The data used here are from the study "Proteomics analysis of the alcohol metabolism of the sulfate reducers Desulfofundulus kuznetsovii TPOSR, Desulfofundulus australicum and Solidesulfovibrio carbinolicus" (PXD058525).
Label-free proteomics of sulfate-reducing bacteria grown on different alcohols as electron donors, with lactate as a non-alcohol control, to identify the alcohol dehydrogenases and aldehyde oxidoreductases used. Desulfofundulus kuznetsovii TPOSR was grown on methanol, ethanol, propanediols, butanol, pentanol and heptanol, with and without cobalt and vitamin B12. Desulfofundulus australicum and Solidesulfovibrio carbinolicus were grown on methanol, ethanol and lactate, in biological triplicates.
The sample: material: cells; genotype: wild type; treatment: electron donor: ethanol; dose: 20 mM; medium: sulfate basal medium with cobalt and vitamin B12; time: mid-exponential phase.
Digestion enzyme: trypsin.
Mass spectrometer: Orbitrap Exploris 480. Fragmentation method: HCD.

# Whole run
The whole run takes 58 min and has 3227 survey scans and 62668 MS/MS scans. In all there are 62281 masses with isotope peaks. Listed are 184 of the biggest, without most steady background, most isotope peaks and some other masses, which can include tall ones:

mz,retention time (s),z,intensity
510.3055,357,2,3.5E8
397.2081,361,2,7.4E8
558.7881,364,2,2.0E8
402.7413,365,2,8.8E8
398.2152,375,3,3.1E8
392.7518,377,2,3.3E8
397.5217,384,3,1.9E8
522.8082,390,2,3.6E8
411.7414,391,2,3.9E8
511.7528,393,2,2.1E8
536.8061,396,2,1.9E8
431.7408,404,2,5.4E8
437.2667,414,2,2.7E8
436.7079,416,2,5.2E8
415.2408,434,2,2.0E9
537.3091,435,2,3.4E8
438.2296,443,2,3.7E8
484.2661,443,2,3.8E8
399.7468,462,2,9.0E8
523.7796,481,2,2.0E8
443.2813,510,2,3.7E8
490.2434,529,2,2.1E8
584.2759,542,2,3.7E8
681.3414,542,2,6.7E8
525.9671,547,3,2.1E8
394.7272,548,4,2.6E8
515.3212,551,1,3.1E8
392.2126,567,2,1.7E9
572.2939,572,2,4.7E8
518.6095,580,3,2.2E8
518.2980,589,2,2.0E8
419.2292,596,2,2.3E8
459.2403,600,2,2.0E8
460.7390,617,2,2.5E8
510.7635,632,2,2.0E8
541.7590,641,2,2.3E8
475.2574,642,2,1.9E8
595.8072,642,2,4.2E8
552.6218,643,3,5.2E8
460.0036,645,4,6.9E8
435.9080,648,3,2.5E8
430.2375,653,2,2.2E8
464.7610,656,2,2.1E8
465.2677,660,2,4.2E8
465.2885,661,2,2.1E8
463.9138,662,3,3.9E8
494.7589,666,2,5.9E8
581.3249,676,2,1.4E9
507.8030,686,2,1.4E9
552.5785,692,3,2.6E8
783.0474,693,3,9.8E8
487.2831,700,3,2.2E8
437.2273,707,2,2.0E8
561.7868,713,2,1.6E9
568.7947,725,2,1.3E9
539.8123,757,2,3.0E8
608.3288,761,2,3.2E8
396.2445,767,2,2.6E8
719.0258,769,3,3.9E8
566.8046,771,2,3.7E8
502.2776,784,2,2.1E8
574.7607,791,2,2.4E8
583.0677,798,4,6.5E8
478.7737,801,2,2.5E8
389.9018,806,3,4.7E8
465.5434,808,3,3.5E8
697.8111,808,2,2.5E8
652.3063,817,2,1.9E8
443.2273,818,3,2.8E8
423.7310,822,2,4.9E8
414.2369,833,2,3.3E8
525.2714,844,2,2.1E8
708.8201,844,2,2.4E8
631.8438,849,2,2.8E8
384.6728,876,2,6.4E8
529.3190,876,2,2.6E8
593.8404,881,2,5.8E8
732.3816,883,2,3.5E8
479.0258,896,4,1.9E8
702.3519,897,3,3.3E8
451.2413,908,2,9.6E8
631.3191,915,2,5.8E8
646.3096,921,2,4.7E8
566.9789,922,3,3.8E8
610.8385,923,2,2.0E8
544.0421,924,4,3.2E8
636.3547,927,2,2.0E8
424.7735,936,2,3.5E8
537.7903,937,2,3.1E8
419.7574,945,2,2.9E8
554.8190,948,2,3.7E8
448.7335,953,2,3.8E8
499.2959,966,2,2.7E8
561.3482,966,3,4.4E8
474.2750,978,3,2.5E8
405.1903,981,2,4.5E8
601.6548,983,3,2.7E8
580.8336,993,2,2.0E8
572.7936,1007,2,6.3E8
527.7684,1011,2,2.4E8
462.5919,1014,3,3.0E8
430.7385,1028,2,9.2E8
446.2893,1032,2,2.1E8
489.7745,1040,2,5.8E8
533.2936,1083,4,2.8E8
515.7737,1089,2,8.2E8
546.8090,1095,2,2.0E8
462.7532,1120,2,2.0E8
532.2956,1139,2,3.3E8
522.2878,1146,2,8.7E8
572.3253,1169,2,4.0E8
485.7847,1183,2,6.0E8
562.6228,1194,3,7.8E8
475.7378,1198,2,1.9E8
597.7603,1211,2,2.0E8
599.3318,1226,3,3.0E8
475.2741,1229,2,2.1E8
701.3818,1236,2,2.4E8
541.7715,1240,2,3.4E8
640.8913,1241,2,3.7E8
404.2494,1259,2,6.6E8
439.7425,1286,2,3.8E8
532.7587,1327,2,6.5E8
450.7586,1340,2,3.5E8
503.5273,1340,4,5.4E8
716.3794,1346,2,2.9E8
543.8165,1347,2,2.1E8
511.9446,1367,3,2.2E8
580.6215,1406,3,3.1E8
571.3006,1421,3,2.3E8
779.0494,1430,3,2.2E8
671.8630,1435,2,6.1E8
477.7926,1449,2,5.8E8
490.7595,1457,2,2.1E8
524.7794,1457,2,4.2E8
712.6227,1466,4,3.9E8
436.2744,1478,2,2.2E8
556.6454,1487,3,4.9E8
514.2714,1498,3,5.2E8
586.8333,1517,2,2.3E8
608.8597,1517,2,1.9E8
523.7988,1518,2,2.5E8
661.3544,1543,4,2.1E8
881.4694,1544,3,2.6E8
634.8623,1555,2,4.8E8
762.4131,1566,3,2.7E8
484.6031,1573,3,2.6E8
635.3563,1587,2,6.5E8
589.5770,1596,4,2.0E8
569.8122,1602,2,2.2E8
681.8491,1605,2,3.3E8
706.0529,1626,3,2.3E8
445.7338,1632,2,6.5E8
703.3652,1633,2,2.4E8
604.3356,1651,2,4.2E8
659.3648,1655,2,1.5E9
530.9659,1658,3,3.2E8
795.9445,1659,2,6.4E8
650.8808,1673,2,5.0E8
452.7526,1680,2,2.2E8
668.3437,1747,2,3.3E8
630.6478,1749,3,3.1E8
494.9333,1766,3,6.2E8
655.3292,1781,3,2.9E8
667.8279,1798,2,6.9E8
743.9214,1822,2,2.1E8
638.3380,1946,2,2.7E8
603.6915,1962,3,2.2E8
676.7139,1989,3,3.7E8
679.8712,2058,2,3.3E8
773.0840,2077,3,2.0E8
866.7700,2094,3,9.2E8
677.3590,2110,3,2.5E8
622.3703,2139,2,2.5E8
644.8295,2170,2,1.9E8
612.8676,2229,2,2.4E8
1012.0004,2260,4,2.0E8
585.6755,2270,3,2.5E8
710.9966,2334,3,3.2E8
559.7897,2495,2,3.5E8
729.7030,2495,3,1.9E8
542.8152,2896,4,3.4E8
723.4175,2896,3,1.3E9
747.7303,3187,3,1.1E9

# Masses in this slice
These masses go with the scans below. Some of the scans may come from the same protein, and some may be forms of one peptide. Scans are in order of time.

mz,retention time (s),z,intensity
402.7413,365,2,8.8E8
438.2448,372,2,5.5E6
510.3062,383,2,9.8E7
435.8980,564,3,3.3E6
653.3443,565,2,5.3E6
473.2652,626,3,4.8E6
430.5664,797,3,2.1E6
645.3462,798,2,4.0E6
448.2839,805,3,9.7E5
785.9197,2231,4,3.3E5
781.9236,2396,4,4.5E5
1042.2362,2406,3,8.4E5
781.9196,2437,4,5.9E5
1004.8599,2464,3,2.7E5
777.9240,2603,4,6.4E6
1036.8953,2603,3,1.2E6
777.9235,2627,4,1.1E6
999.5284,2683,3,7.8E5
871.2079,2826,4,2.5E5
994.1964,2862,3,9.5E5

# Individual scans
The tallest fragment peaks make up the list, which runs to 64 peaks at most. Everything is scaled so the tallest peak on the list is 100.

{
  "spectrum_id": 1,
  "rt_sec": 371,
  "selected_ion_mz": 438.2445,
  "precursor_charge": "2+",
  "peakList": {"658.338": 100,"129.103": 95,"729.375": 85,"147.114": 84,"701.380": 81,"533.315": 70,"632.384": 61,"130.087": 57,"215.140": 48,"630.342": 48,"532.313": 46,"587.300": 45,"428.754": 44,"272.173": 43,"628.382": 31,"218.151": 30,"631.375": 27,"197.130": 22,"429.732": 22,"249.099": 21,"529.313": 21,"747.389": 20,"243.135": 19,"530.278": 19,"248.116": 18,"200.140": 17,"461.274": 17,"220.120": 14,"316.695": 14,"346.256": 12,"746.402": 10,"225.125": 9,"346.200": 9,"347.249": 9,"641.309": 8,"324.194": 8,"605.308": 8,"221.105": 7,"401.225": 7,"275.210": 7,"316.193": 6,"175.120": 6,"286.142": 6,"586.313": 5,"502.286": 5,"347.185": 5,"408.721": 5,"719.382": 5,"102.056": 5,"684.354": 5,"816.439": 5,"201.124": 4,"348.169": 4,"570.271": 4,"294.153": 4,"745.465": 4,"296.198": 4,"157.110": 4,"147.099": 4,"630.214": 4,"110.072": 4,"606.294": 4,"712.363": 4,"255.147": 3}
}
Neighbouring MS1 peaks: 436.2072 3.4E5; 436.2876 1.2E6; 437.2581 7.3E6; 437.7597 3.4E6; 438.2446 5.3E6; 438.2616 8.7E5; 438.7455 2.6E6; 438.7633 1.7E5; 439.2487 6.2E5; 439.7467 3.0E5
Best match: RLMEGAAK, probability 99%
Source protein: sulfate adenylyltransferase (sat, A0A4P6HMC6, Solidesulfovibrio carbinolicus)
Annotation:
- immonium E, 102.056
- y1-H2O, 129.103
- y1-NH3, 130.087
- y1, 147.114
- y2-H2O, 200.140
- y2-NH3, 201.124
- y2, 218.151
- b5++, 294.153
- prec-NH3++, 429.732
- a4, 502.286
- b4, 530.278
- b5-NH3, 570.271
- b5, 587.300
- y6, 606.294
- a6, 630.342
- b6-NH3, 641.309
- b6, 658.338
- a7, 701.380
- y7, 719.382
- b7, 729.375

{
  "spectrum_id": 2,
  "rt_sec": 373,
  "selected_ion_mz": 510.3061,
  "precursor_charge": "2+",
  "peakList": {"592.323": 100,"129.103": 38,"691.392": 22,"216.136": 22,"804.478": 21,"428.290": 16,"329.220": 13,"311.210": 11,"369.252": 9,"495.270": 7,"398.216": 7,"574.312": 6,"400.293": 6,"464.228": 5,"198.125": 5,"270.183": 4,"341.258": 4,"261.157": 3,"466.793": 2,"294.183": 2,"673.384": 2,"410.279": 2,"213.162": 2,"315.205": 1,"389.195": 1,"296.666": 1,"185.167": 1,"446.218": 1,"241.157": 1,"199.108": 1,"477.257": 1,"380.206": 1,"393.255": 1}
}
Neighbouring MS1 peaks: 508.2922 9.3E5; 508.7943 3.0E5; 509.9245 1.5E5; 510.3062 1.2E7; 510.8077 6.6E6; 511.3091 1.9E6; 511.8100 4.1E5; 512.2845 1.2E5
Best match: SKLVPPHGGK, probability 99%
Source protein: sulfate adenylyltransferase (sat, A0A4P6HMC6, Solidesulfovibrio carbinolicus)
Annotation:
- y1-H2O, 129.103
- internal LV-CO, 185.167
- b2-H2O, 198.125
- b2-NH3, 199.108
- internal LV, 213.162
- b2, 216.136
- y3, 261.157
- internal VPP, 294.183
- y6++, 296.666
- b3-H2O, 311.210
- b3, 329.220
- internal KLV, 341.258
- y4-H2O, 380.206
- internal PPHG, 389.195
- y4, 398.216
- a4, 400.293
- b4-H2O, 410.279
- b4, 428.290
- internal PPHGG, 446.218
- y9++, 466.793
- y5, 495.270
- y6, 592.323
- y7, 691.392
- y8, 804.478

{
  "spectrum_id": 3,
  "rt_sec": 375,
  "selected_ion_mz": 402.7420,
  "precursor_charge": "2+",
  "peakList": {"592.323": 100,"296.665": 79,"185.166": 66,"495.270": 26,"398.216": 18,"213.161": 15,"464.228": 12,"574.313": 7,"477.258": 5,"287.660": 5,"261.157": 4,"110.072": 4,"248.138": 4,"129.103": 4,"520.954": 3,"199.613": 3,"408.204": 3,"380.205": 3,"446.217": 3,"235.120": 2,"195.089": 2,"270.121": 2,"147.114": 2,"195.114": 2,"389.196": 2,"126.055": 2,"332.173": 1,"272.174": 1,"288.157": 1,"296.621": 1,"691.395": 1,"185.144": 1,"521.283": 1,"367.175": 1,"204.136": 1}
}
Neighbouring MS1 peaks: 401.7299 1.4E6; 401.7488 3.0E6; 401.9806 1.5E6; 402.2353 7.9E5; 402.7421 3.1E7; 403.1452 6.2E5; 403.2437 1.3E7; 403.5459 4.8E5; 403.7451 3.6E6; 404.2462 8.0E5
Against scan 2, this peptide measures about 215.13 Da lighter. Shared peaks include that scan's y3, y4, y5, y6, y6++ and y7. Moved by the same mass: scan 2's b4 to 213.161 (b2 here).
Best match: LVPPHGGK, probability 99%
Source protein: sulfate adenylyltransferase (sat, A0A4P6HMC6, Solidesulfovibrio carbinolicus)
Annotation:
- immonium H, 110.072
- y1-H2O, 129.103
- y1, 147.114
- a2, 185.166
- internal HG, 195.089
- internal PP, 195.114
- y4++, 199.613
- y2, 204.136
- b2, 213.161
- internal PH, 235.120
- y5++, 248.138
- y3, 261.157
- y6++, 296.665
- internal PPH, 332.173
- y4-H2O, 380.205
- internal PPHG, 389.196
- y4, 398.216
- internal PPHGG, 446.217
- y5, 495.270
- y6, 592.323
- y7, 691.395

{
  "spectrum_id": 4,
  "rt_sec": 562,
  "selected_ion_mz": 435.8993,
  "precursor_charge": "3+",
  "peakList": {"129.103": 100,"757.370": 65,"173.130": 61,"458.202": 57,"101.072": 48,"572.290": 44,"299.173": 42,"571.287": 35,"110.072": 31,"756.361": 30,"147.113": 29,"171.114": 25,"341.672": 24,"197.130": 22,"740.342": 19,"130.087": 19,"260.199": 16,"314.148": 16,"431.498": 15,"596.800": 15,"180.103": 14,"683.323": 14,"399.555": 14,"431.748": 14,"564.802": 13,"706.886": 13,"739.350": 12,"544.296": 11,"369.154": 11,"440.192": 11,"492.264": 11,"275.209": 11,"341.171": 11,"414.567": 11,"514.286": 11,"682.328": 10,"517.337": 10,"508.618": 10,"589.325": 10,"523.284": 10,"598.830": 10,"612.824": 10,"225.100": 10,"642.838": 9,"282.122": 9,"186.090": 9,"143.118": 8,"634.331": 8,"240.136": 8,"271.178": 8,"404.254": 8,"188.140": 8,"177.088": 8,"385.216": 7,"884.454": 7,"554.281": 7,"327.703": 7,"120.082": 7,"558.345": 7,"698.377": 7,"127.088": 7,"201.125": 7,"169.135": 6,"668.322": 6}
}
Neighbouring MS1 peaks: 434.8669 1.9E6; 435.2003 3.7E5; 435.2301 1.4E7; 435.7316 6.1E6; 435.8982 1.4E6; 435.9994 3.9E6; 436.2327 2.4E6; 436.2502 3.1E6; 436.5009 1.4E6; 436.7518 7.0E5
Best match: LM(ox)EGAAKEAELK, probability 90%
Source protein: sulfate adenylyltransferase (sat, A0A4P6HMC6, Solidesulfovibrio carbinolicus)
Annotation:
- y1-H2O, 129.103
- y1-NH3, 130.087
- y1, 147.113
- b2-CH4SO, 197.130
- y2, 260.199
- prec-CH4SO+++, 414.567
- y10++, 523.284
- y11-CH4SO++, 564.802
- b11-H2O++, 571.287
- y5-NH3, 572.290
- y5, 589.325
- y11++, 596.800

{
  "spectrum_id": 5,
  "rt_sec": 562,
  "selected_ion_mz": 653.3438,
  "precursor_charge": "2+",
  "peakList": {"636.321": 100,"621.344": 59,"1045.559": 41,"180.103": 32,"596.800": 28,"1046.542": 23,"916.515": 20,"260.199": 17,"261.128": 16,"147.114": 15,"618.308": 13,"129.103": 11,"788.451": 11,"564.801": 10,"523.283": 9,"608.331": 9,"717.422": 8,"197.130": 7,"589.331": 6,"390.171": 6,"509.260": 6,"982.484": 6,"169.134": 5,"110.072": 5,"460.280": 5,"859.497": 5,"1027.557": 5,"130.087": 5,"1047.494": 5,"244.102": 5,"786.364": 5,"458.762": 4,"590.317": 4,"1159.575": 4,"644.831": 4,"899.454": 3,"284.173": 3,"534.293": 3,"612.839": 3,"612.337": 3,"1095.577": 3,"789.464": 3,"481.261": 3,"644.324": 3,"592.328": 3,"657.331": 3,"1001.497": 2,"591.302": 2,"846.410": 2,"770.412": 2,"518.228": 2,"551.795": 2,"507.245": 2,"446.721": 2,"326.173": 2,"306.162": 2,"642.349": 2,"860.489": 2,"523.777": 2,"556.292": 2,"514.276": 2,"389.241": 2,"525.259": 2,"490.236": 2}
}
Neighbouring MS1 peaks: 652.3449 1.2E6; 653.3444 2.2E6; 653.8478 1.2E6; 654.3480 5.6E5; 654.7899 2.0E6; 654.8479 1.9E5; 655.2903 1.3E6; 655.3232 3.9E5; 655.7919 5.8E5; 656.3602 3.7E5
The same neutral mass as scan 4, in a different charge state and at about the same time. The peaks in common include scan 4's y1, y2, y10++ and y11++.
Best match: LM(ox)EGAAKEAELK, probability 99%
Source protein: sulfate adenylyltransferase (sat, A0A4P6HMC6, Solidesulfovibrio carbinolicus)
Annotation:
- y1-H2O, 129.103
- y1-NH3, 130.087
- y1, 147.114
- b2-CH4SO, 197.130
- y2, 260.199
- b2, 261.128
- b3-CH4SO, 326.173
- y3, 389.241
- b3, 390.171
- y9++, 458.762
- y4, 460.280
- a5, 490.236
- y10-H2O++, 514.276
- b5, 518.228
- y10++, 523.283
- y11-CH4SO++, 564.801
- y11++, 596.800
- prec-CH4SO++, 621.344
- prec-NH3++, 644.831
- y6, 717.422
- y7, 788.451
- b8, 846.410
- y8, 859.497
- y9, 916.515
- b10-CH4SO, 982.484
- y10-H2O, 1027.557
- y10, 1045.559
- b11-CH4SO, 1095.577
- b11, 1159.575

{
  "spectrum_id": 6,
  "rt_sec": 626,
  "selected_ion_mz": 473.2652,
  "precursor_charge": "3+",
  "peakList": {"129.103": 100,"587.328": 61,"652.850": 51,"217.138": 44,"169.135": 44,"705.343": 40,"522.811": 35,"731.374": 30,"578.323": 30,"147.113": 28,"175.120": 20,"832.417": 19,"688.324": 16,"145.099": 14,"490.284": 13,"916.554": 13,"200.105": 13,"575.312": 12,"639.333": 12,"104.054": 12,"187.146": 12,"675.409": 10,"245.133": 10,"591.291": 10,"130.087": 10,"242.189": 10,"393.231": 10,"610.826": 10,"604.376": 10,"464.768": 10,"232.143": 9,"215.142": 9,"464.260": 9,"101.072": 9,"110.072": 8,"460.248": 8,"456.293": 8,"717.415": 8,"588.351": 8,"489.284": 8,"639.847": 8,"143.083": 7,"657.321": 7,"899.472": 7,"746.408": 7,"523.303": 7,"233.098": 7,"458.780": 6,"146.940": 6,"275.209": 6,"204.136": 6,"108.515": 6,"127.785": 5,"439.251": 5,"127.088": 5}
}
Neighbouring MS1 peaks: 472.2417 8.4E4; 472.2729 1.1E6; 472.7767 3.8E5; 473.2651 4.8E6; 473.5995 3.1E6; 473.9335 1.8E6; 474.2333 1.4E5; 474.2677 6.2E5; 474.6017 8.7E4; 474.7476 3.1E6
Best match: LMEGAAKEAELKK, probability 99%
Source protein: sulfate adenylyltransferase (sat, A0A4P6HMC6, Solidesulfovibrio carbinolicus)
Annotation:
- immonium M, 104.054
- y1-H2O, 129.103
- y1-NH3, 130.087
- y1, 147.113
- internal GAA, 200.105
- a2, 217.138
- b2, 245.133
- y2, 275.209
- y8++, 458.780
- y10++, 522.811
- y11-H2O++, 578.323
- y11++, 587.328
- y12++, 652.850
- y6, 717.415
- y8, 916.554

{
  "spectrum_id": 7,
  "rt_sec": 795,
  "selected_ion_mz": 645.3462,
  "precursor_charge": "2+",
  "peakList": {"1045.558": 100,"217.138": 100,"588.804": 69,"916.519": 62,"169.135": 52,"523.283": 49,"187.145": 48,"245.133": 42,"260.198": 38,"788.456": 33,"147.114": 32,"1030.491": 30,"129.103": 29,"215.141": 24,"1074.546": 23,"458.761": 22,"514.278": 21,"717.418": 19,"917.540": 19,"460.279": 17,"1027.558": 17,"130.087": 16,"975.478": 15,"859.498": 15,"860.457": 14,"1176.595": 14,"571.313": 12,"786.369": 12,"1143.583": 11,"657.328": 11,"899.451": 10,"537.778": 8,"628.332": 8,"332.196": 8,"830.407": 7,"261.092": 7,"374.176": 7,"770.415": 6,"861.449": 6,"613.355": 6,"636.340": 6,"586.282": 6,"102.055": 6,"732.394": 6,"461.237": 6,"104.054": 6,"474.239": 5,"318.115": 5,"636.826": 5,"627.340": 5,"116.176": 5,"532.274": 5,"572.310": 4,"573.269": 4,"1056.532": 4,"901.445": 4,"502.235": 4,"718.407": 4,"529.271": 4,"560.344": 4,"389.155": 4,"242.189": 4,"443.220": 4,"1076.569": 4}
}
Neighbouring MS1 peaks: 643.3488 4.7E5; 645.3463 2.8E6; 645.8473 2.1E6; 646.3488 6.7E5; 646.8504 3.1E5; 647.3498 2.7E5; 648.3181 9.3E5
Compared with scan 5, the neutral mass is about 16.00 Da lighter. Recurring here: that scan's y4, y6, y7, y8, y9, y9++, y10 and y10++. Shifted by that mass: that scan's b2 to 245.133, b3 to 374.176, b5 to 502.235, b8 to 830.407, b11 to 1143.583.
Best match: LMEGAAKEAELK, probability 99%
Source protein: sulfate adenylyltransferase (sat, A0A4P6HMC6, Solidesulfovibrio carbinolicus)
Annotation:
- immonium E, 102.055
- immonium M, 104.054
- y1-H2O, 129.103
- y1-NH3, 130.087
- y1, 147.114
- a2, 217.138
- y2-H2O, 242.189
- b2, 245.133
- y2, 260.198
- internal ME, 261.092
- internal MEG, 318.115
- b3, 374.176
- y9++, 458.761
- y4, 460.279
- a5, 474.239
- b5, 502.235
- y10-H2O++, 514.278
- y10++, 523.283
- y5-H2O, 571.313
- b6, 573.269
- y11++, 588.804
- prec-H2O++, 636.340
- prec-NH3++, 636.826
- y6, 717.418
- y7, 788.456
- b8, 830.407
- y8, 859.498
- b9, 901.445
- y9, 916.519
- b10, 1030.491
- y10, 1045.558
- b11, 1143.583
- y11, 1176.595

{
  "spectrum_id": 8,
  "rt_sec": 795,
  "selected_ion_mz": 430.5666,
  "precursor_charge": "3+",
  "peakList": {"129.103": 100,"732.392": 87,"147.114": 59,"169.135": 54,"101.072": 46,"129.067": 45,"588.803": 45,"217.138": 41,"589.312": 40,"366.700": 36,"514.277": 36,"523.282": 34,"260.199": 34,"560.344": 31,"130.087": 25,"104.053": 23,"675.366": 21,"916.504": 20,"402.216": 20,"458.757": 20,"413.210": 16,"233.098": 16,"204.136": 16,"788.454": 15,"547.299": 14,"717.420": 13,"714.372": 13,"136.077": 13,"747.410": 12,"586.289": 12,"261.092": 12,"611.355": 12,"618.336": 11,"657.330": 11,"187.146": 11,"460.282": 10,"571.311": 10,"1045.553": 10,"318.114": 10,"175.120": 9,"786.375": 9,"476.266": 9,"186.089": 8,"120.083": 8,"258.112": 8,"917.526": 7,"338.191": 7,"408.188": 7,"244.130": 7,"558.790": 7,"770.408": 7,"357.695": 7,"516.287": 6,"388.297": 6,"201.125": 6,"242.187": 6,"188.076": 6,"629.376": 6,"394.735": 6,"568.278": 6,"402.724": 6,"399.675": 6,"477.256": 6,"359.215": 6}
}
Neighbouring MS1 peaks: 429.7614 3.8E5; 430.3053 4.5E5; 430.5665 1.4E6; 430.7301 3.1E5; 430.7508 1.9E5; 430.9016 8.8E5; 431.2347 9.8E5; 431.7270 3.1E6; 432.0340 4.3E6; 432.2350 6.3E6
The same neutral mass as scan 7, in a different charge state and at about the same time. Shared peaks include that scan's y4, y6, y7, y9, y9++, y10, y10++ and y11++.
Best match: LMEGAAKEAELK, probability 99%
Source protein: sulfate adenylyltransferase (sat, A0A4P6HMC6, Solidesulfovibrio carbinolicus)
Annotation:
- immonium M, 104.053
- y1-H2O, 129.103
- y1-NH3, 130.087
- y1, 147.114
- a2, 217.138
- y2-H2O, 242.187
- internal EGA, 258.112
- y2, 260.199
- internal MEG, 318.114
- y6++, 359.215
- y7++, 394.735
- y9++, 458.757
- y4, 460.282
- y10-H2O++, 514.277
- y10++, 523.282
- y5-H2O, 571.311
- y11++, 588.803
- y5, 589.312
- y6, 717.420
- y7, 788.454
- y9, 916.504
- y10, 1045.553
Probably mixed in: AATAAGFPR (2+), giving y1 175.120, b3 244.130, y4 476.266, y5 547.299, y6 618.336

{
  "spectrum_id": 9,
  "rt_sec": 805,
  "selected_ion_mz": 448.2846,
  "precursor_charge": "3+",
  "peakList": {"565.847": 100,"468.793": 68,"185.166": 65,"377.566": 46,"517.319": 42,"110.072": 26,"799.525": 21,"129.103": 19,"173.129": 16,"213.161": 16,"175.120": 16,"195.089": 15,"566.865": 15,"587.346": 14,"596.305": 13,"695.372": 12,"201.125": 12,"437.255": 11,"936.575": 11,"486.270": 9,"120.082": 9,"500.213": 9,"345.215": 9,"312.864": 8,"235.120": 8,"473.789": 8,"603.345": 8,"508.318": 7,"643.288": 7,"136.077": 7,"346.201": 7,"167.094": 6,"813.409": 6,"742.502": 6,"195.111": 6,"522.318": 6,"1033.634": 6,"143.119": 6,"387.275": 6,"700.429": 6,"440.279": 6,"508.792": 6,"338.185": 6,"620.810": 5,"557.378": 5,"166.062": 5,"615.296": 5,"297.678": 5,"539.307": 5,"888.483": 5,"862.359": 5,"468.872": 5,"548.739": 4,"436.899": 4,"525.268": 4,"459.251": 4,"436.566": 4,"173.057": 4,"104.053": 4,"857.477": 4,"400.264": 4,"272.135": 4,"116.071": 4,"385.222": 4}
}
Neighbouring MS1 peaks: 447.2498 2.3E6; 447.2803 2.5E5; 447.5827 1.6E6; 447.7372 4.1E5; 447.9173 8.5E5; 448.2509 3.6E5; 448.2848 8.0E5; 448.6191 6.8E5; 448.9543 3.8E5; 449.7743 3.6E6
Relative to scan 3, the neutral mass is about 538.36 Da heavier. Shared peaks include scan 3's b2. Moved by the same mass, divided by the ion's charge: that scan's y2 to 742.502 (y7 here), y3 to 799.525 (y8 here), y4 to 936.575 (y9 here), y4++ to 468.793 (y9++ here), y5 to 1033.634 (y10 here).
Best match: LVPPHGGKGLVIR, probability 99%
Source protein: sulfate adenylyltransferase (sat, A0A4P6HMC6, Solidesulfovibrio carbinolicus)
Annotation:
- immonium H, 110.072
- internal HG-CO, 167.094
- y1, 175.120
- a2, 185.166
- internal HG, 195.089
- b2, 213.161
- internal PH, 235.120
- y10+++, 345.215
- y11+++, 377.566
- b8-NH3++, 385.222
- y3, 387.275
- y8++, 400.264
- y9++, 468.793
- y10++, 517.319
- y5, 557.378
- y11++, 565.847
- y7, 742.502
- y8, 799.525
- y9, 936.575
- y10, 1033.634

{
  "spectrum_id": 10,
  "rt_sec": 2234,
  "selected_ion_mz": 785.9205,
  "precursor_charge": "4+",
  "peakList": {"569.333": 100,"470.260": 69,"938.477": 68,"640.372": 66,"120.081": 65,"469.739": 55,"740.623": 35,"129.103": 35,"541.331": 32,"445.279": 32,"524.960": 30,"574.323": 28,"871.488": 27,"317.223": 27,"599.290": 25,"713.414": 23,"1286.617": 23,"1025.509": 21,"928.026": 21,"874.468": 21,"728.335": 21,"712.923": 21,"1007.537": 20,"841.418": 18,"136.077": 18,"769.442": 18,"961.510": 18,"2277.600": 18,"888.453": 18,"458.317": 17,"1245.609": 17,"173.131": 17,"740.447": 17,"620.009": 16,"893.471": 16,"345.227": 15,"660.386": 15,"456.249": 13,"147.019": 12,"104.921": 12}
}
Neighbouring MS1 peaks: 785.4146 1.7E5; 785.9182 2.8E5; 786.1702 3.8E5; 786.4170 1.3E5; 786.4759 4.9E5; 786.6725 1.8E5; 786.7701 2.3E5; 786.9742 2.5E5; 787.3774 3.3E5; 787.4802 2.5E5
Best match: KVQITAQEKGDLIM(ox)IGIGGFSPLEGFM(ox)TK, probability 90%
Source protein: sulfate adenylyltransferase (sat, A0A4P6HMC6, Solidesulfovibrio carbinolicus)
Annotation:
- immonium F, 120.081
- y1-H2O, 129.103
- y8++, 469.739
- y5, 599.290
- b13++, 712.923
- y6, 728.335
- y7, 841.418
- b16++, 871.488
- y8-CH4SO, 874.468
- b17++, 928.026
- y8, 938.477
- y9-CH4SO, 961.510
- y9, 1025.509
- y12, 1286.617

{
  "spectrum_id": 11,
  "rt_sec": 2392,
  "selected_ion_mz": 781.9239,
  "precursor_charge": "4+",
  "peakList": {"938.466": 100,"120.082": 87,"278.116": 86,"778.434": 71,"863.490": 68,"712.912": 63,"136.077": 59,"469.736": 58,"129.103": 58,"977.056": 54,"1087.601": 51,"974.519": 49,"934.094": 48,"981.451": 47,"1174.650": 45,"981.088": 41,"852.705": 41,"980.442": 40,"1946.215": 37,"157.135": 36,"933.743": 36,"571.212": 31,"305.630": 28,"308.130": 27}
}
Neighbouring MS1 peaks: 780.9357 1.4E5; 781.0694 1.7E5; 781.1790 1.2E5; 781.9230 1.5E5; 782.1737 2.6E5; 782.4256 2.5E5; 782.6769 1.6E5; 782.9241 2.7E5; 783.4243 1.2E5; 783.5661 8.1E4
Compared with scan 10, this peptide measures about 15.99 Da lighter. The peaks in common include that scan's b13++, y8 and y8++. Shifted by that mass, divided by the ion's charge: that scan's b16++ to 863.490.
Best match: KVQITAQEKGDLIMIGIGGFSPLEGFM(ox)TK, probability 60% / other, probability 40%
Source protein: sulfate adenylyltransferase (sat, A0A4P6HMC6, Solidesulfovibrio carbinolicus), if the peptide is right
Annotation:
- immonium F, 120.082
- y1-H2O, 129.103
- y8++, 469.736
- b13++, 712.912
- b14++, 778.434
- b16++, 863.490
- y8, 938.466
- b19++, 977.056

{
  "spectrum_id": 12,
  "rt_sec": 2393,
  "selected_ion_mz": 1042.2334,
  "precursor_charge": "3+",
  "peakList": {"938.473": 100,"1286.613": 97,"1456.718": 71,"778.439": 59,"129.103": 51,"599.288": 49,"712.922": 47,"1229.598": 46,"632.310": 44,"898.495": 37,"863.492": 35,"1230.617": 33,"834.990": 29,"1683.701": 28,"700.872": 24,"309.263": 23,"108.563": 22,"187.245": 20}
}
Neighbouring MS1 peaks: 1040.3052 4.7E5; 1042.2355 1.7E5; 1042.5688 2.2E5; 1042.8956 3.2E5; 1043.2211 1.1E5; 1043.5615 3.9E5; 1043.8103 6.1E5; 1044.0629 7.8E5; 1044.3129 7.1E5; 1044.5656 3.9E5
Against scan 10, this peptide measures about 15.97 Da lighter. Shared peaks include scan 10's b13++, y5, y8 and y12. Moved by the same mass, divided by the ion's charge: scan 10's b16++ to 863.492.
Best match: KVQITAQEKGDLIMIGIGGFSPLEGFM(ox)TK, probability 90%
Source protein: sulfate adenylyltransferase (sat, A0A4P6HMC6, Solidesulfovibrio carbinolicus)
Annotation:
- y1-H2O, 129.103
- y5, 599.288
- b13++, 712.922
- b14++, 778.439
- b15++, 834.990
- b16++, 863.492
- b8, 898.495
- y8, 938.473
- y11, 1229.598
- y12, 1286.613
- y14, 1456.718

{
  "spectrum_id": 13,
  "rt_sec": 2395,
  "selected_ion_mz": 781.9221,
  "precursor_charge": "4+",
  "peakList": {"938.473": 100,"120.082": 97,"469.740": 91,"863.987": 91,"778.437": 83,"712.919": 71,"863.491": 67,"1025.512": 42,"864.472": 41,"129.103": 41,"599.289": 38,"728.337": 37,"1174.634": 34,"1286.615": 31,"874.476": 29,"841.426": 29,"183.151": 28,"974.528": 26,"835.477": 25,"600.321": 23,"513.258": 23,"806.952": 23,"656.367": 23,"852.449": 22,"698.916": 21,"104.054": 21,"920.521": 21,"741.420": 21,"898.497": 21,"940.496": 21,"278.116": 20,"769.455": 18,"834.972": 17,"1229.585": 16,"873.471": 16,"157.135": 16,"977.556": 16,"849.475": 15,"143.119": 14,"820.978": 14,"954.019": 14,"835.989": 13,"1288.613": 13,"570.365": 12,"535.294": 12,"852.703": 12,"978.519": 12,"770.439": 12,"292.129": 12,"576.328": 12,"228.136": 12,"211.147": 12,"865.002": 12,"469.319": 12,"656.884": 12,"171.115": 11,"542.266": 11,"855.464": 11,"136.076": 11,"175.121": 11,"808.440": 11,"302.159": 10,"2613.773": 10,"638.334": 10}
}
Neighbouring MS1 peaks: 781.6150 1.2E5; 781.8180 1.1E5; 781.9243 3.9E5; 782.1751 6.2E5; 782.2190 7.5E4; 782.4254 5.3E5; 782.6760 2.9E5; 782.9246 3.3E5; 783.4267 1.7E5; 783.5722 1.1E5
The same neutral mass as scan 12, in a different charge state and at about the same time. The peaks in common include that scan's b13++, b14++, b15++, b16++, y5, y8, y11 and y12.
Best match: KVQITAQEKGDLIMIGIGGFSPLEGFM(ox)TK, probability 99%
Source protein: sulfate adenylyltransferase (sat, A0A4P6HMC6, Solidesulfovibrio carbinolicus)
Annotation:
- immonium M, 104.054
- immonium F, 120.082
- y1-H2O, 129.103
- internal IG-CO, 143.119
- internal IG, 171.115
- b2-NH3, 211.147
- internal VQ, 228.136
- internal GFS, 292.129
- b4, 469.319
- y8++, 469.740
- y9++, 513.258
- y5-CH4SO, 535.294
- y4, 542.266
- b5, 570.365
- y5, 599.289
- b12++, 656.367
- b13++, 712.919
- y6, 728.337
- b7, 769.455
- b14++, 778.437
- b15++, 834.972
- b15++ isotope, 835.477
- y7, 841.426
- y24+++, 852.449
- b16++, 863.491
- b16++ isotope, 863.987
- y8-CH4SO, 874.476
- b8, 898.497
- y8, 938.473
- y9, 1025.512
- y11, 1229.585
- y12, 1286.615

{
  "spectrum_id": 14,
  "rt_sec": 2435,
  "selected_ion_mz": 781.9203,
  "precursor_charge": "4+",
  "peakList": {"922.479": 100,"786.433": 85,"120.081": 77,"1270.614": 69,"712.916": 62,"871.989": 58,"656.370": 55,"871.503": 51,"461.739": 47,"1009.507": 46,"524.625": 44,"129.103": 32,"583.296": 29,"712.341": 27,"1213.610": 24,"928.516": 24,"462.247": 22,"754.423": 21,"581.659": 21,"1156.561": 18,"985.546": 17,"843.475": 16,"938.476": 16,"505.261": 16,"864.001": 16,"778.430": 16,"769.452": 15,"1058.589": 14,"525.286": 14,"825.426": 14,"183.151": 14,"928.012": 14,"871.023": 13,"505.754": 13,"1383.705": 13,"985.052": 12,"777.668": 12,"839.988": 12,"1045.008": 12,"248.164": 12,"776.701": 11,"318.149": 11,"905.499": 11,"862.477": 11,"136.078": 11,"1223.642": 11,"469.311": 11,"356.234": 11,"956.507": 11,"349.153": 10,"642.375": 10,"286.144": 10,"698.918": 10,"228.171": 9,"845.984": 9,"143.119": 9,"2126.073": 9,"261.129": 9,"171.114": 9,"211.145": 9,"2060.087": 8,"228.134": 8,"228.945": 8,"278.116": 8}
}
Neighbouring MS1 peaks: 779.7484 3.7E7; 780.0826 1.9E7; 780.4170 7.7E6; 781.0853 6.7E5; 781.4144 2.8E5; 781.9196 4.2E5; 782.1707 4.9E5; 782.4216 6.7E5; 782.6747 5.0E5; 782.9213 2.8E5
The same precursor as scan 13. A modification may sit on another residue here, which would move the fragments between the two sites. The peaks in common include scan 13's b4, b7, b12++ and b13++.
Best match: KVQITAQEKGDLIM(ox)IGIGGFSPLEGFMTK, probability 99%
Source protein: sulfate adenylyltransferase (sat, A0A4P6HMC6, Solidesulfovibrio carbinolicus)
Annotation:
- immonium F, 120.081
- y1-H2O, 129.103
- internal IG-CO, 143.119
- internal IG, 171.114
- b2-NH3, 211.145
- b2, 228.171
- y2, 248.164
- internal IM(ox), 261.129
- internal GDL, 286.144
- internal M(ox)IG, 318.149
- internal GGFS, 349.153
- b3, 356.234
- y8++, 461.739
- b4, 469.311
- y9++, 505.261
- b14+++, 524.625
- y5, 583.296
- b12++, 656.370
- y6, 712.341
- b13++, 712.916
- b7, 769.452
- prec-NH3++++, 777.668
- b14++, 786.433
- y7, 825.426
- b16-H2O++, 862.477
- b16++, 871.503
- y8, 922.479
- b17++, 928.012
- b17++ isotope, 928.516
- b19++, 985.052
- b19++ isotope, 985.546
- y9, 1009.507
- b20++, 1058.589
- y10, 1156.561
- y11, 1213.610
- y12, 1270.614
- y13, 1383.705

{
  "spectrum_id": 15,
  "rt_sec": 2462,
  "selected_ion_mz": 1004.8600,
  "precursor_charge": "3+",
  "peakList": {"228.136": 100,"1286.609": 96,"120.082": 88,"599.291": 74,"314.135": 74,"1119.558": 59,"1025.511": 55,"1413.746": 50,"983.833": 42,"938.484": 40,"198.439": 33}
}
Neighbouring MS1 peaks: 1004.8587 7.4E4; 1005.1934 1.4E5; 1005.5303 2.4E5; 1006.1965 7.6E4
Against scan 13, this peptide measures about 112.10 Da lighter. Shared peaks include scan 13's y5, y9 and y12.
Best match: VQITAQEKGDLIM(ox)IGIGGFSPLEGFM(ox)TK, probability 60% / other, probability 40%
Source protein: sulfate adenylyltransferase (sat, A0A4P6HMC6, Solidesulfovibrio carbinolicus), if the peptide is right
Annotation:
- immonium F, 120.082
- b2, 228.136
- y5, 599.291
- b9-NH3, 938.484
- y9, 1025.511
- y12, 1286.609

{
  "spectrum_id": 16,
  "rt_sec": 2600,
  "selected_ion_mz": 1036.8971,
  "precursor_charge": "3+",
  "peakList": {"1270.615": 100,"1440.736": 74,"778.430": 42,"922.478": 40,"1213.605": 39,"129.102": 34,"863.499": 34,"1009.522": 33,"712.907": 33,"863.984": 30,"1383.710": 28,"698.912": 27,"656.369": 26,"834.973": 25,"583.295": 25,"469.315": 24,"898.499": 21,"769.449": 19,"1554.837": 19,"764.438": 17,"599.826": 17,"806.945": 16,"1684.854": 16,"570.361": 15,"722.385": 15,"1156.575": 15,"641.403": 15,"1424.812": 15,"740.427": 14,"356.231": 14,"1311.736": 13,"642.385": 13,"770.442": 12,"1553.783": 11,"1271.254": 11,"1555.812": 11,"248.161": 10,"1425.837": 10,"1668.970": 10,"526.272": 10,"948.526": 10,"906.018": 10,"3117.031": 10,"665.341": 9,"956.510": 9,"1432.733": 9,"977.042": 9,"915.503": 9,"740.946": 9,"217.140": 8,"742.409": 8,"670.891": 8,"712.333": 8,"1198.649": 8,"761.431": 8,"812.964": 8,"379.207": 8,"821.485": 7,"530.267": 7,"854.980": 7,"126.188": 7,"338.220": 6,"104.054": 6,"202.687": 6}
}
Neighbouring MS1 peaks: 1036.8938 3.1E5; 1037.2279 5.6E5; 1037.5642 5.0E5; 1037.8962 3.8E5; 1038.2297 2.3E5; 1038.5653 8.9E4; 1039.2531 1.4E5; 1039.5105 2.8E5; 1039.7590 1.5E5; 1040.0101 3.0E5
Compared with scan 14, this peptide measures about 15.98 Da lighter. Shared peaks include scan 14's y5, y6, y8, y9, y10, y11, y12 and y13. Shifted by that mass, divided by the ion's charge: that scan's b14++ to 778.430, b16++ to 863.499, b19++ to 977.042.
Best match: KVQITAQEKGDLIMIGIGGFSPLEGFMTK, probability 99%
Source protein: sulfate adenylyltransferase (sat, A0A4P6HMC6, Solidesulfovibrio carbinolicus)
Annotation:
- immonium M, 104.054
- y1-H2O, 129.102
- y2, 248.161
- b3-H2O, 338.220
- b3, 356.231
- y3, 379.207
- b4, 469.315
- y4, 526.272
- b5, 570.361
- y5, 583.295
- b11++, 599.826
- b6, 641.403
- b12++, 656.369
- y6, 712.333
- b13++, 712.907
- b7, 769.449
- b14++, 778.430
- b15++, 834.973
- b16-NH3++, 854.980
- b16++, 863.499
- b8, 898.499
- y8, 922.478
- b18++, 948.526
- b19++, 977.042
- y9, 1009.522
- y10, 1156.575
- b11, 1198.649
- y11, 1213.605
- y12, 1270.615
- b12, 1311.736
- y13, 1383.710
- b13, 1424.812
- y27-NH3++, 1432.733
- y14, 1440.736
- y15, 1553.783
- prec++, 1554.837
- y16, 1684.854

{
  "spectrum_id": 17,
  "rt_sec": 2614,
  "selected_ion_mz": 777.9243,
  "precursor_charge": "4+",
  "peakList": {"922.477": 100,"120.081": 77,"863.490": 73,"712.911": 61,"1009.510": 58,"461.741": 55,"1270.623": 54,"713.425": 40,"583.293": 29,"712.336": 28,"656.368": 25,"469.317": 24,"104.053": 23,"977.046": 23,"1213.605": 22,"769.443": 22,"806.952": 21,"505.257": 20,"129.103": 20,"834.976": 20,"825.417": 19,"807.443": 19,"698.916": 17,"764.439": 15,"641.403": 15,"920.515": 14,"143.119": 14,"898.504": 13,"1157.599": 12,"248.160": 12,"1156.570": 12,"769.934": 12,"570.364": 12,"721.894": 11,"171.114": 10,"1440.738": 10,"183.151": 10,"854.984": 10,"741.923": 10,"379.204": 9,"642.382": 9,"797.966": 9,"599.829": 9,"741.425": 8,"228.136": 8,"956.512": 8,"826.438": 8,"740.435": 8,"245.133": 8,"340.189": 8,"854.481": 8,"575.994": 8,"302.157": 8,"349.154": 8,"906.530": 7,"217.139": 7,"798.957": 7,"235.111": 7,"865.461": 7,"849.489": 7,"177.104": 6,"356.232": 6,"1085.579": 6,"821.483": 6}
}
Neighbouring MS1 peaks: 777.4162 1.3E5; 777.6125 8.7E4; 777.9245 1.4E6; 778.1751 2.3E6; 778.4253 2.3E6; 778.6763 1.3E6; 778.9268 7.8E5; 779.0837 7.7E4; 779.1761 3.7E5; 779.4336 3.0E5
The same neutral mass as scan 16, at another charge and at about the same time. The peaks in common include that scan's y5, y6, y8, y9, y10, y11, y12 and y14.
Best match: KVQITAQEKGDLIMIGIGGFSPLEGFMTK, probability 99%
Source protein: sulfate adenylyltransferase (sat, A0A4P6HMC6, Solidesulfovibrio carbinolicus)
Annotation:
- immonium M, 104.053
- immonium F, 120.081
- y1-H2O, 129.103
- internal IG-CO, 143.119
- internal IG, 171.114
- internal IM-CO, 217.139
- internal VQ, 228.136
- internal FS, 235.111
- internal IM, 245.133
- y2, 248.160
- internal MIG, 302.157
- internal PLE, 340.189
- internal GGFS, 349.154
- b3, 356.232
- y3, 379.204
- y8++, 461.741
- b4, 469.317
- y9++, 505.257
- b5, 570.364
- b16+++, 575.994
- y5, 583.293
- b11++, 599.829
- b6, 641.403
- b12++, 656.368
- y6, 712.336
- b13++, 712.911
- y7, 825.417
- b15++, 834.976
- b16-H2O++, 854.481
- b16-NH3++, 854.984
- b16++, 863.490
- b8, 898.504
- y8, 922.477
- b19++, 977.046
- y9, 1009.510
- b21-NH3++, 1085.579
- y10, 1156.570
- y11, 1213.605
- y12, 1270.623
- y14, 1440.738

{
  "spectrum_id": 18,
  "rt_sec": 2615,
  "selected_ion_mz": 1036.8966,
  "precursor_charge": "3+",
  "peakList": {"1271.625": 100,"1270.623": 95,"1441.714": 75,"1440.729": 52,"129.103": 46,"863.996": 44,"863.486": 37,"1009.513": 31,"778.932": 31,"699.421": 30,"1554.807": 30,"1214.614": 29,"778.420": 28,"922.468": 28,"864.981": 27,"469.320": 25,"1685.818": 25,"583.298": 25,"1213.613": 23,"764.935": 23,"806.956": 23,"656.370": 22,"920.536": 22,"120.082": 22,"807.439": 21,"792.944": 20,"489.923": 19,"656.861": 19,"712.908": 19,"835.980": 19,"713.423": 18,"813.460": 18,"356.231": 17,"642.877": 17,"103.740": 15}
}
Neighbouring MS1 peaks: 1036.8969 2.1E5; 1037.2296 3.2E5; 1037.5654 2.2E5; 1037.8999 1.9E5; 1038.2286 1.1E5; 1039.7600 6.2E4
Same neutral mass as scan 17, in a different charge state and at about the same time. Shared peaks include that scan's b13++, b16++, y5, y8, y9, y11, y12 and y14.
Best match: KVQITAQEKGDLIMIGIGGFSPLEGFMTK, probability 90%
Source protein: sulfate adenylyltransferase (sat, A0A4P6HMC6, Solidesulfovibrio carbinolicus)
Annotation:
- immonium F, 120.082
- y1-H2O, 129.103
- b3, 356.231
- b4, 469.320
- y5, 583.298
- b12++, 656.370
- b13++, 712.908
- b14++, 778.420
- b16++, 863.486
- b16++ isotope, 863.996
- y8, 922.468
- y9, 1009.513
- y11, 1213.613
- y11 isotope, 1214.614
- y12, 1270.623
- y12 isotope, 1271.625
- y14, 1440.729

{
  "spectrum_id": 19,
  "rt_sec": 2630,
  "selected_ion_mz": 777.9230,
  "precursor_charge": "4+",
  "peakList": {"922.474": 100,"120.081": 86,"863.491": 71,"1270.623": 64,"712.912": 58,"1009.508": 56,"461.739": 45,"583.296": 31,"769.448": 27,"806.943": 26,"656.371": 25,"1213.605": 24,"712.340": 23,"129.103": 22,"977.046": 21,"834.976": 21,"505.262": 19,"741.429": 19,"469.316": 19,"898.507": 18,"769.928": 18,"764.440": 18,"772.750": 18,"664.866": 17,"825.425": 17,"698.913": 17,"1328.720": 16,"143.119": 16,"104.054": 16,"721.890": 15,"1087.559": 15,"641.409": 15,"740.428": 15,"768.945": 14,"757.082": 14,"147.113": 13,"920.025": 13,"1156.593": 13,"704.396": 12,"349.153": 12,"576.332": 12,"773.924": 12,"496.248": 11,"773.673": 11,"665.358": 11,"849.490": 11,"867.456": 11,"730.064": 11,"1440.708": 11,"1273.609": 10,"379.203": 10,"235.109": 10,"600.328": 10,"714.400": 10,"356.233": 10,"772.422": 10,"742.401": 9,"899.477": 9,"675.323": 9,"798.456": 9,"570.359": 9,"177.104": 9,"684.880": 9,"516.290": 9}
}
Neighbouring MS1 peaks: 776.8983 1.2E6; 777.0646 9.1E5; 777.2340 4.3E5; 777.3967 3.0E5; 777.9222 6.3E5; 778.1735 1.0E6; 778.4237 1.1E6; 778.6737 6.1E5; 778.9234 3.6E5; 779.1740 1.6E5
Same neutral mass as scan 18, in a different charge state and at about the same time. Shared peaks include scan 18's b13++, b16++, y5, y8, y9, y11, y12 and y14.
Best match: KVQITAQEKGDLIMIGIGGFSPLEGFMTK, probability 99%
Source protein: sulfate adenylyltransferase (sat, A0A4P6HMC6, Solidesulfovibrio carbinolicus)
Annotation:
- immonium M, 104.054
- immonium F, 120.081
- y1-H2O, 129.103
- y1, 147.113
- internal FS, 235.109
- internal GGFS, 349.153
- b3, 356.233
- y3, 379.203
- y8++, 461.739
- b4, 469.316
- y9-H2O++, 496.248
- y9++, 505.262
- b5, 570.359
- y5, 583.296
- b6, 641.409
- b12++, 656.371
- internal PLEGFM, 675.323
- b13-NH3++, 704.396
- y6, 712.340
- b13++, 712.912
- b7, 769.448
- b14-NH3++, 769.928
- prec-NH3++++, 773.673
- prec-NH3++++ isotope, 773.924
- y7, 825.425
- b15++, 834.976
- b16++, 863.491
- b8, 898.507
- y17++, 899.477
- b17++, 920.025
- y8, 922.474
- b19++, 977.046
- y9, 1009.508
- y10, 1156.593
- y11, 1213.605
- y12, 1270.623
- y14, 1440.708

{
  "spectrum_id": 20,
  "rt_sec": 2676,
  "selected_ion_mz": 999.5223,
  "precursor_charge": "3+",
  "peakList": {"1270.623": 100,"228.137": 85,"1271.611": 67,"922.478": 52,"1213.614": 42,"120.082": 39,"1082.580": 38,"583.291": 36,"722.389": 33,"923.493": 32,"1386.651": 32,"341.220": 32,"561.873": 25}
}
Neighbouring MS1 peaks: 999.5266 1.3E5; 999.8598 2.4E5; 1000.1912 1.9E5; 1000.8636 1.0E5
Compared with scan 14, this peptide measures about 128.11 Da lighter. Shared peaks include that scan's y5, y8, y11 and y12. Shifted by that mass, divided by the ion's charge: scan 14's b14++ to 722.389 (b13++ here).
Best match: VQITAQEKGDLIM(ox)IGIGGFSPLEGFMTK, probability 90%
Source protein: sulfate adenylyltransferase (sat, A0A4P6HMC6, Solidesulfovibrio carbinolicus)
Annotation:
- immonium F, 120.082
- b2, 228.137
- b3, 341.220
- y5, 583.291
- b13++, 722.389
- y8, 922.478
- y11, 1213.614
- y12, 1270.623

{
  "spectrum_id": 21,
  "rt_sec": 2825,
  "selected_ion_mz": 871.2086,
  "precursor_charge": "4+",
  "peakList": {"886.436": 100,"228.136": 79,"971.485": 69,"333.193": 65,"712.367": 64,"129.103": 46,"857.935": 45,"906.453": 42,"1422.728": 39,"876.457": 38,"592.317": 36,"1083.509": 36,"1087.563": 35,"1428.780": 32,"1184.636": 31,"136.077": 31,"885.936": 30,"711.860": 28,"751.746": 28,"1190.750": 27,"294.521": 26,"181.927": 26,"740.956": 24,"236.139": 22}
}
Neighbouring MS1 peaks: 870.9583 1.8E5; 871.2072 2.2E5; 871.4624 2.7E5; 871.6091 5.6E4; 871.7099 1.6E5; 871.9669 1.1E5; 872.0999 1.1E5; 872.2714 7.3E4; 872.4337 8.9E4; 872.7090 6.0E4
Best match: VQITAQEKGDLIMIGIGGFSPLEGFMTKADWK as its M+1 isotope, probability 60% / other, probability 40%
Source protein: sulfate adenylyltransferase (sat, A0A4P6HMC6, Solidesulfovibrio carbinolicus), if the peptide is right
Annotation:
- y1-H2O, 129.103
- b2, 228.136
- y2, 333.193
- b11++, 592.317
- y12++, 711.860
- y12++ isotope, 712.367
- y16++, 885.936
- y16++ isotope, 886.436
- y9, 1083.509
- y12, 1422.728

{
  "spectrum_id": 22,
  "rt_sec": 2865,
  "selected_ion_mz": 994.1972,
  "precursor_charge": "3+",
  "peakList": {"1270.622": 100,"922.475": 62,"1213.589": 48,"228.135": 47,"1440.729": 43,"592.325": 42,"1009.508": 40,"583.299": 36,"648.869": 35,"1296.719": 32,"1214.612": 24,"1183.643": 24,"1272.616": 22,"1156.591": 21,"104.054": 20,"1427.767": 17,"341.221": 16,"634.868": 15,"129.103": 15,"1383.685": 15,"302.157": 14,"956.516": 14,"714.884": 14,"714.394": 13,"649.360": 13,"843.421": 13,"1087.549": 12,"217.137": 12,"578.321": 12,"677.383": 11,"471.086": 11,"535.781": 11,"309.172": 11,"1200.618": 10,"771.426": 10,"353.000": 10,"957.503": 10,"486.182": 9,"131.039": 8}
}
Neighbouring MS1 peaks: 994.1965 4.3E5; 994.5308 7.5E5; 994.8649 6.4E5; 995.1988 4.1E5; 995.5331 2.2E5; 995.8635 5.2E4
Relative to scan 20, the neutral mass is about 15.98 Da lighter. Recurring here: scan 20's b2, b3, y5, y8, y11 and y12. Moved by the same mass, divided by the ion's charge: scan 20's b13++ to 714.394.
Best match: VQITAQEKGDLIMIGIGGFSPLEGFMTK, probability 99%
Source protein: sulfate adenylyltransferase (sat, A0A4P6HMC6, Solidesulfovibrio carbinolicus)
Annotation:
- immonium M, 104.054
- y1-H2O, 129.103
- b2, 228.135
- internal MIG, 302.157
- b3, 341.221
- b10++, 535.781
- y5, 583.299
- b11++, 592.325
- b12++, 648.869
- b13++, 714.394
- y8, 922.475
- y9, 1009.508
- y10, 1156.591
- b11, 1183.643
- y11, 1213.589
- y12, 1270.622
- b12, 1296.719
- b13, 1427.767
- y14, 1440.729

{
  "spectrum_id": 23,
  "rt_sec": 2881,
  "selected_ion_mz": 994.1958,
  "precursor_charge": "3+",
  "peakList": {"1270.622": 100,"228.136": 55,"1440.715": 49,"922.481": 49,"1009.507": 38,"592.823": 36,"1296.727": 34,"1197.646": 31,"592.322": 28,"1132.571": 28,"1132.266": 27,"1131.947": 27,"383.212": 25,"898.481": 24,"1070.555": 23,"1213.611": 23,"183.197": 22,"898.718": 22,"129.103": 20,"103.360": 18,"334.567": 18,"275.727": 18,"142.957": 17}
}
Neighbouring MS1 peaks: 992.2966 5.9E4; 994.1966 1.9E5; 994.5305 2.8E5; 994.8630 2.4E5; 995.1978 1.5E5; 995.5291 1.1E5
The same precursor as scan 22 and at about the same time. Recurring here: that scan's b2, b11++, b12, y8, y9, y11, y12 and y14.
Best match: VQITAQEKGDLIMIGIGGFSPLEGFMTK, probability 90%
Source protein: sulfate adenylyltransferase (sat, A0A4P6HMC6, Solidesulfovibrio carbinolicus)
Annotation:
- y1-H2O, 129.103
- b2, 228.136
- b11++, 592.322
- b11++ isotope, 592.823
- y8, 922.481
- y9, 1009.507
- b10, 1070.555
- y11, 1213.611
- y12, 1270.622
- b12, 1296.727
- y14, 1440.715

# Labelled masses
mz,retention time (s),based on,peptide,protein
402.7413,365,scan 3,LVPPHGGK,sat
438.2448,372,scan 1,RLMEGAAK,sat
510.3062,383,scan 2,SKLVPPHGGK,sat
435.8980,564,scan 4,LM(ox)EGAAKEAELK,sat
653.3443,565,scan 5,LM(ox)EGAAKEAELK,sat
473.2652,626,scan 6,LMEGAAKEAELKK,sat
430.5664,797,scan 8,LMEGAAKEAELK,sat
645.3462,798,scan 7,LMEGAAKEAELK,sat
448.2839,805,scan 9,LVPPHGGKGLVIR,sat
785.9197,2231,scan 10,KVQITAQEKGDLIM(ox)IGIGGFSPLEGFM(ox)TK,sat
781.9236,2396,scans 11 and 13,KVQITAQEKGDLIMIGIGGFSPLEGFM(ox)TK,sat
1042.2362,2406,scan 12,KVQITAQEKGDLIMIGIGGFSPLEGFM(ox)TK,sat
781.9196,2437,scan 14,KVQITAQEKGDLIM(ox)IGIGGFSPLEGFMTK,sat
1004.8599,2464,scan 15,VQITAQEKGDLIM(ox)IGIGGFSPLEGFM(ox)TK (uncertain),"sat, if the peptide is right"
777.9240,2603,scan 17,KVQITAQEKGDLIMIGIGGFSPLEGFMTK,sat
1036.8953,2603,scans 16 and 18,KVQITAQEKGDLIMIGIGGFSPLEGFMTK,sat
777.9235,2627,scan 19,KVQITAQEKGDLIMIGIGGFSPLEGFMTK,sat
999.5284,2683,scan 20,VQITAQEKGDLIM(ox)IGIGGFSPLEGFMTK,sat
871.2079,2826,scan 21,VQITAQEKGDLIMIGIGGFSPLEGFMTKADWK as its M+1 isotope (uncertain),"sat, if the peptide is right"
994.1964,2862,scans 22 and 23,VQITAQEKGDLIMIGIGGFSPLEGFMTK,sat

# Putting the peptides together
- Scans 1, 2, 3, 4, 5, 6, 7, 8, 9, 10, 12, 13, 14, 16, 17, 18, 19, 20, 22 and 23: 8 peptides of sulfate adenylyltransferase (sat, A0A4P6HMC6, Solidesulfovibrio carbinolicus). These scans cover residues 2-29 and 35-63 of its 430 residues. Scans 11, 15 and 21 may belong here too.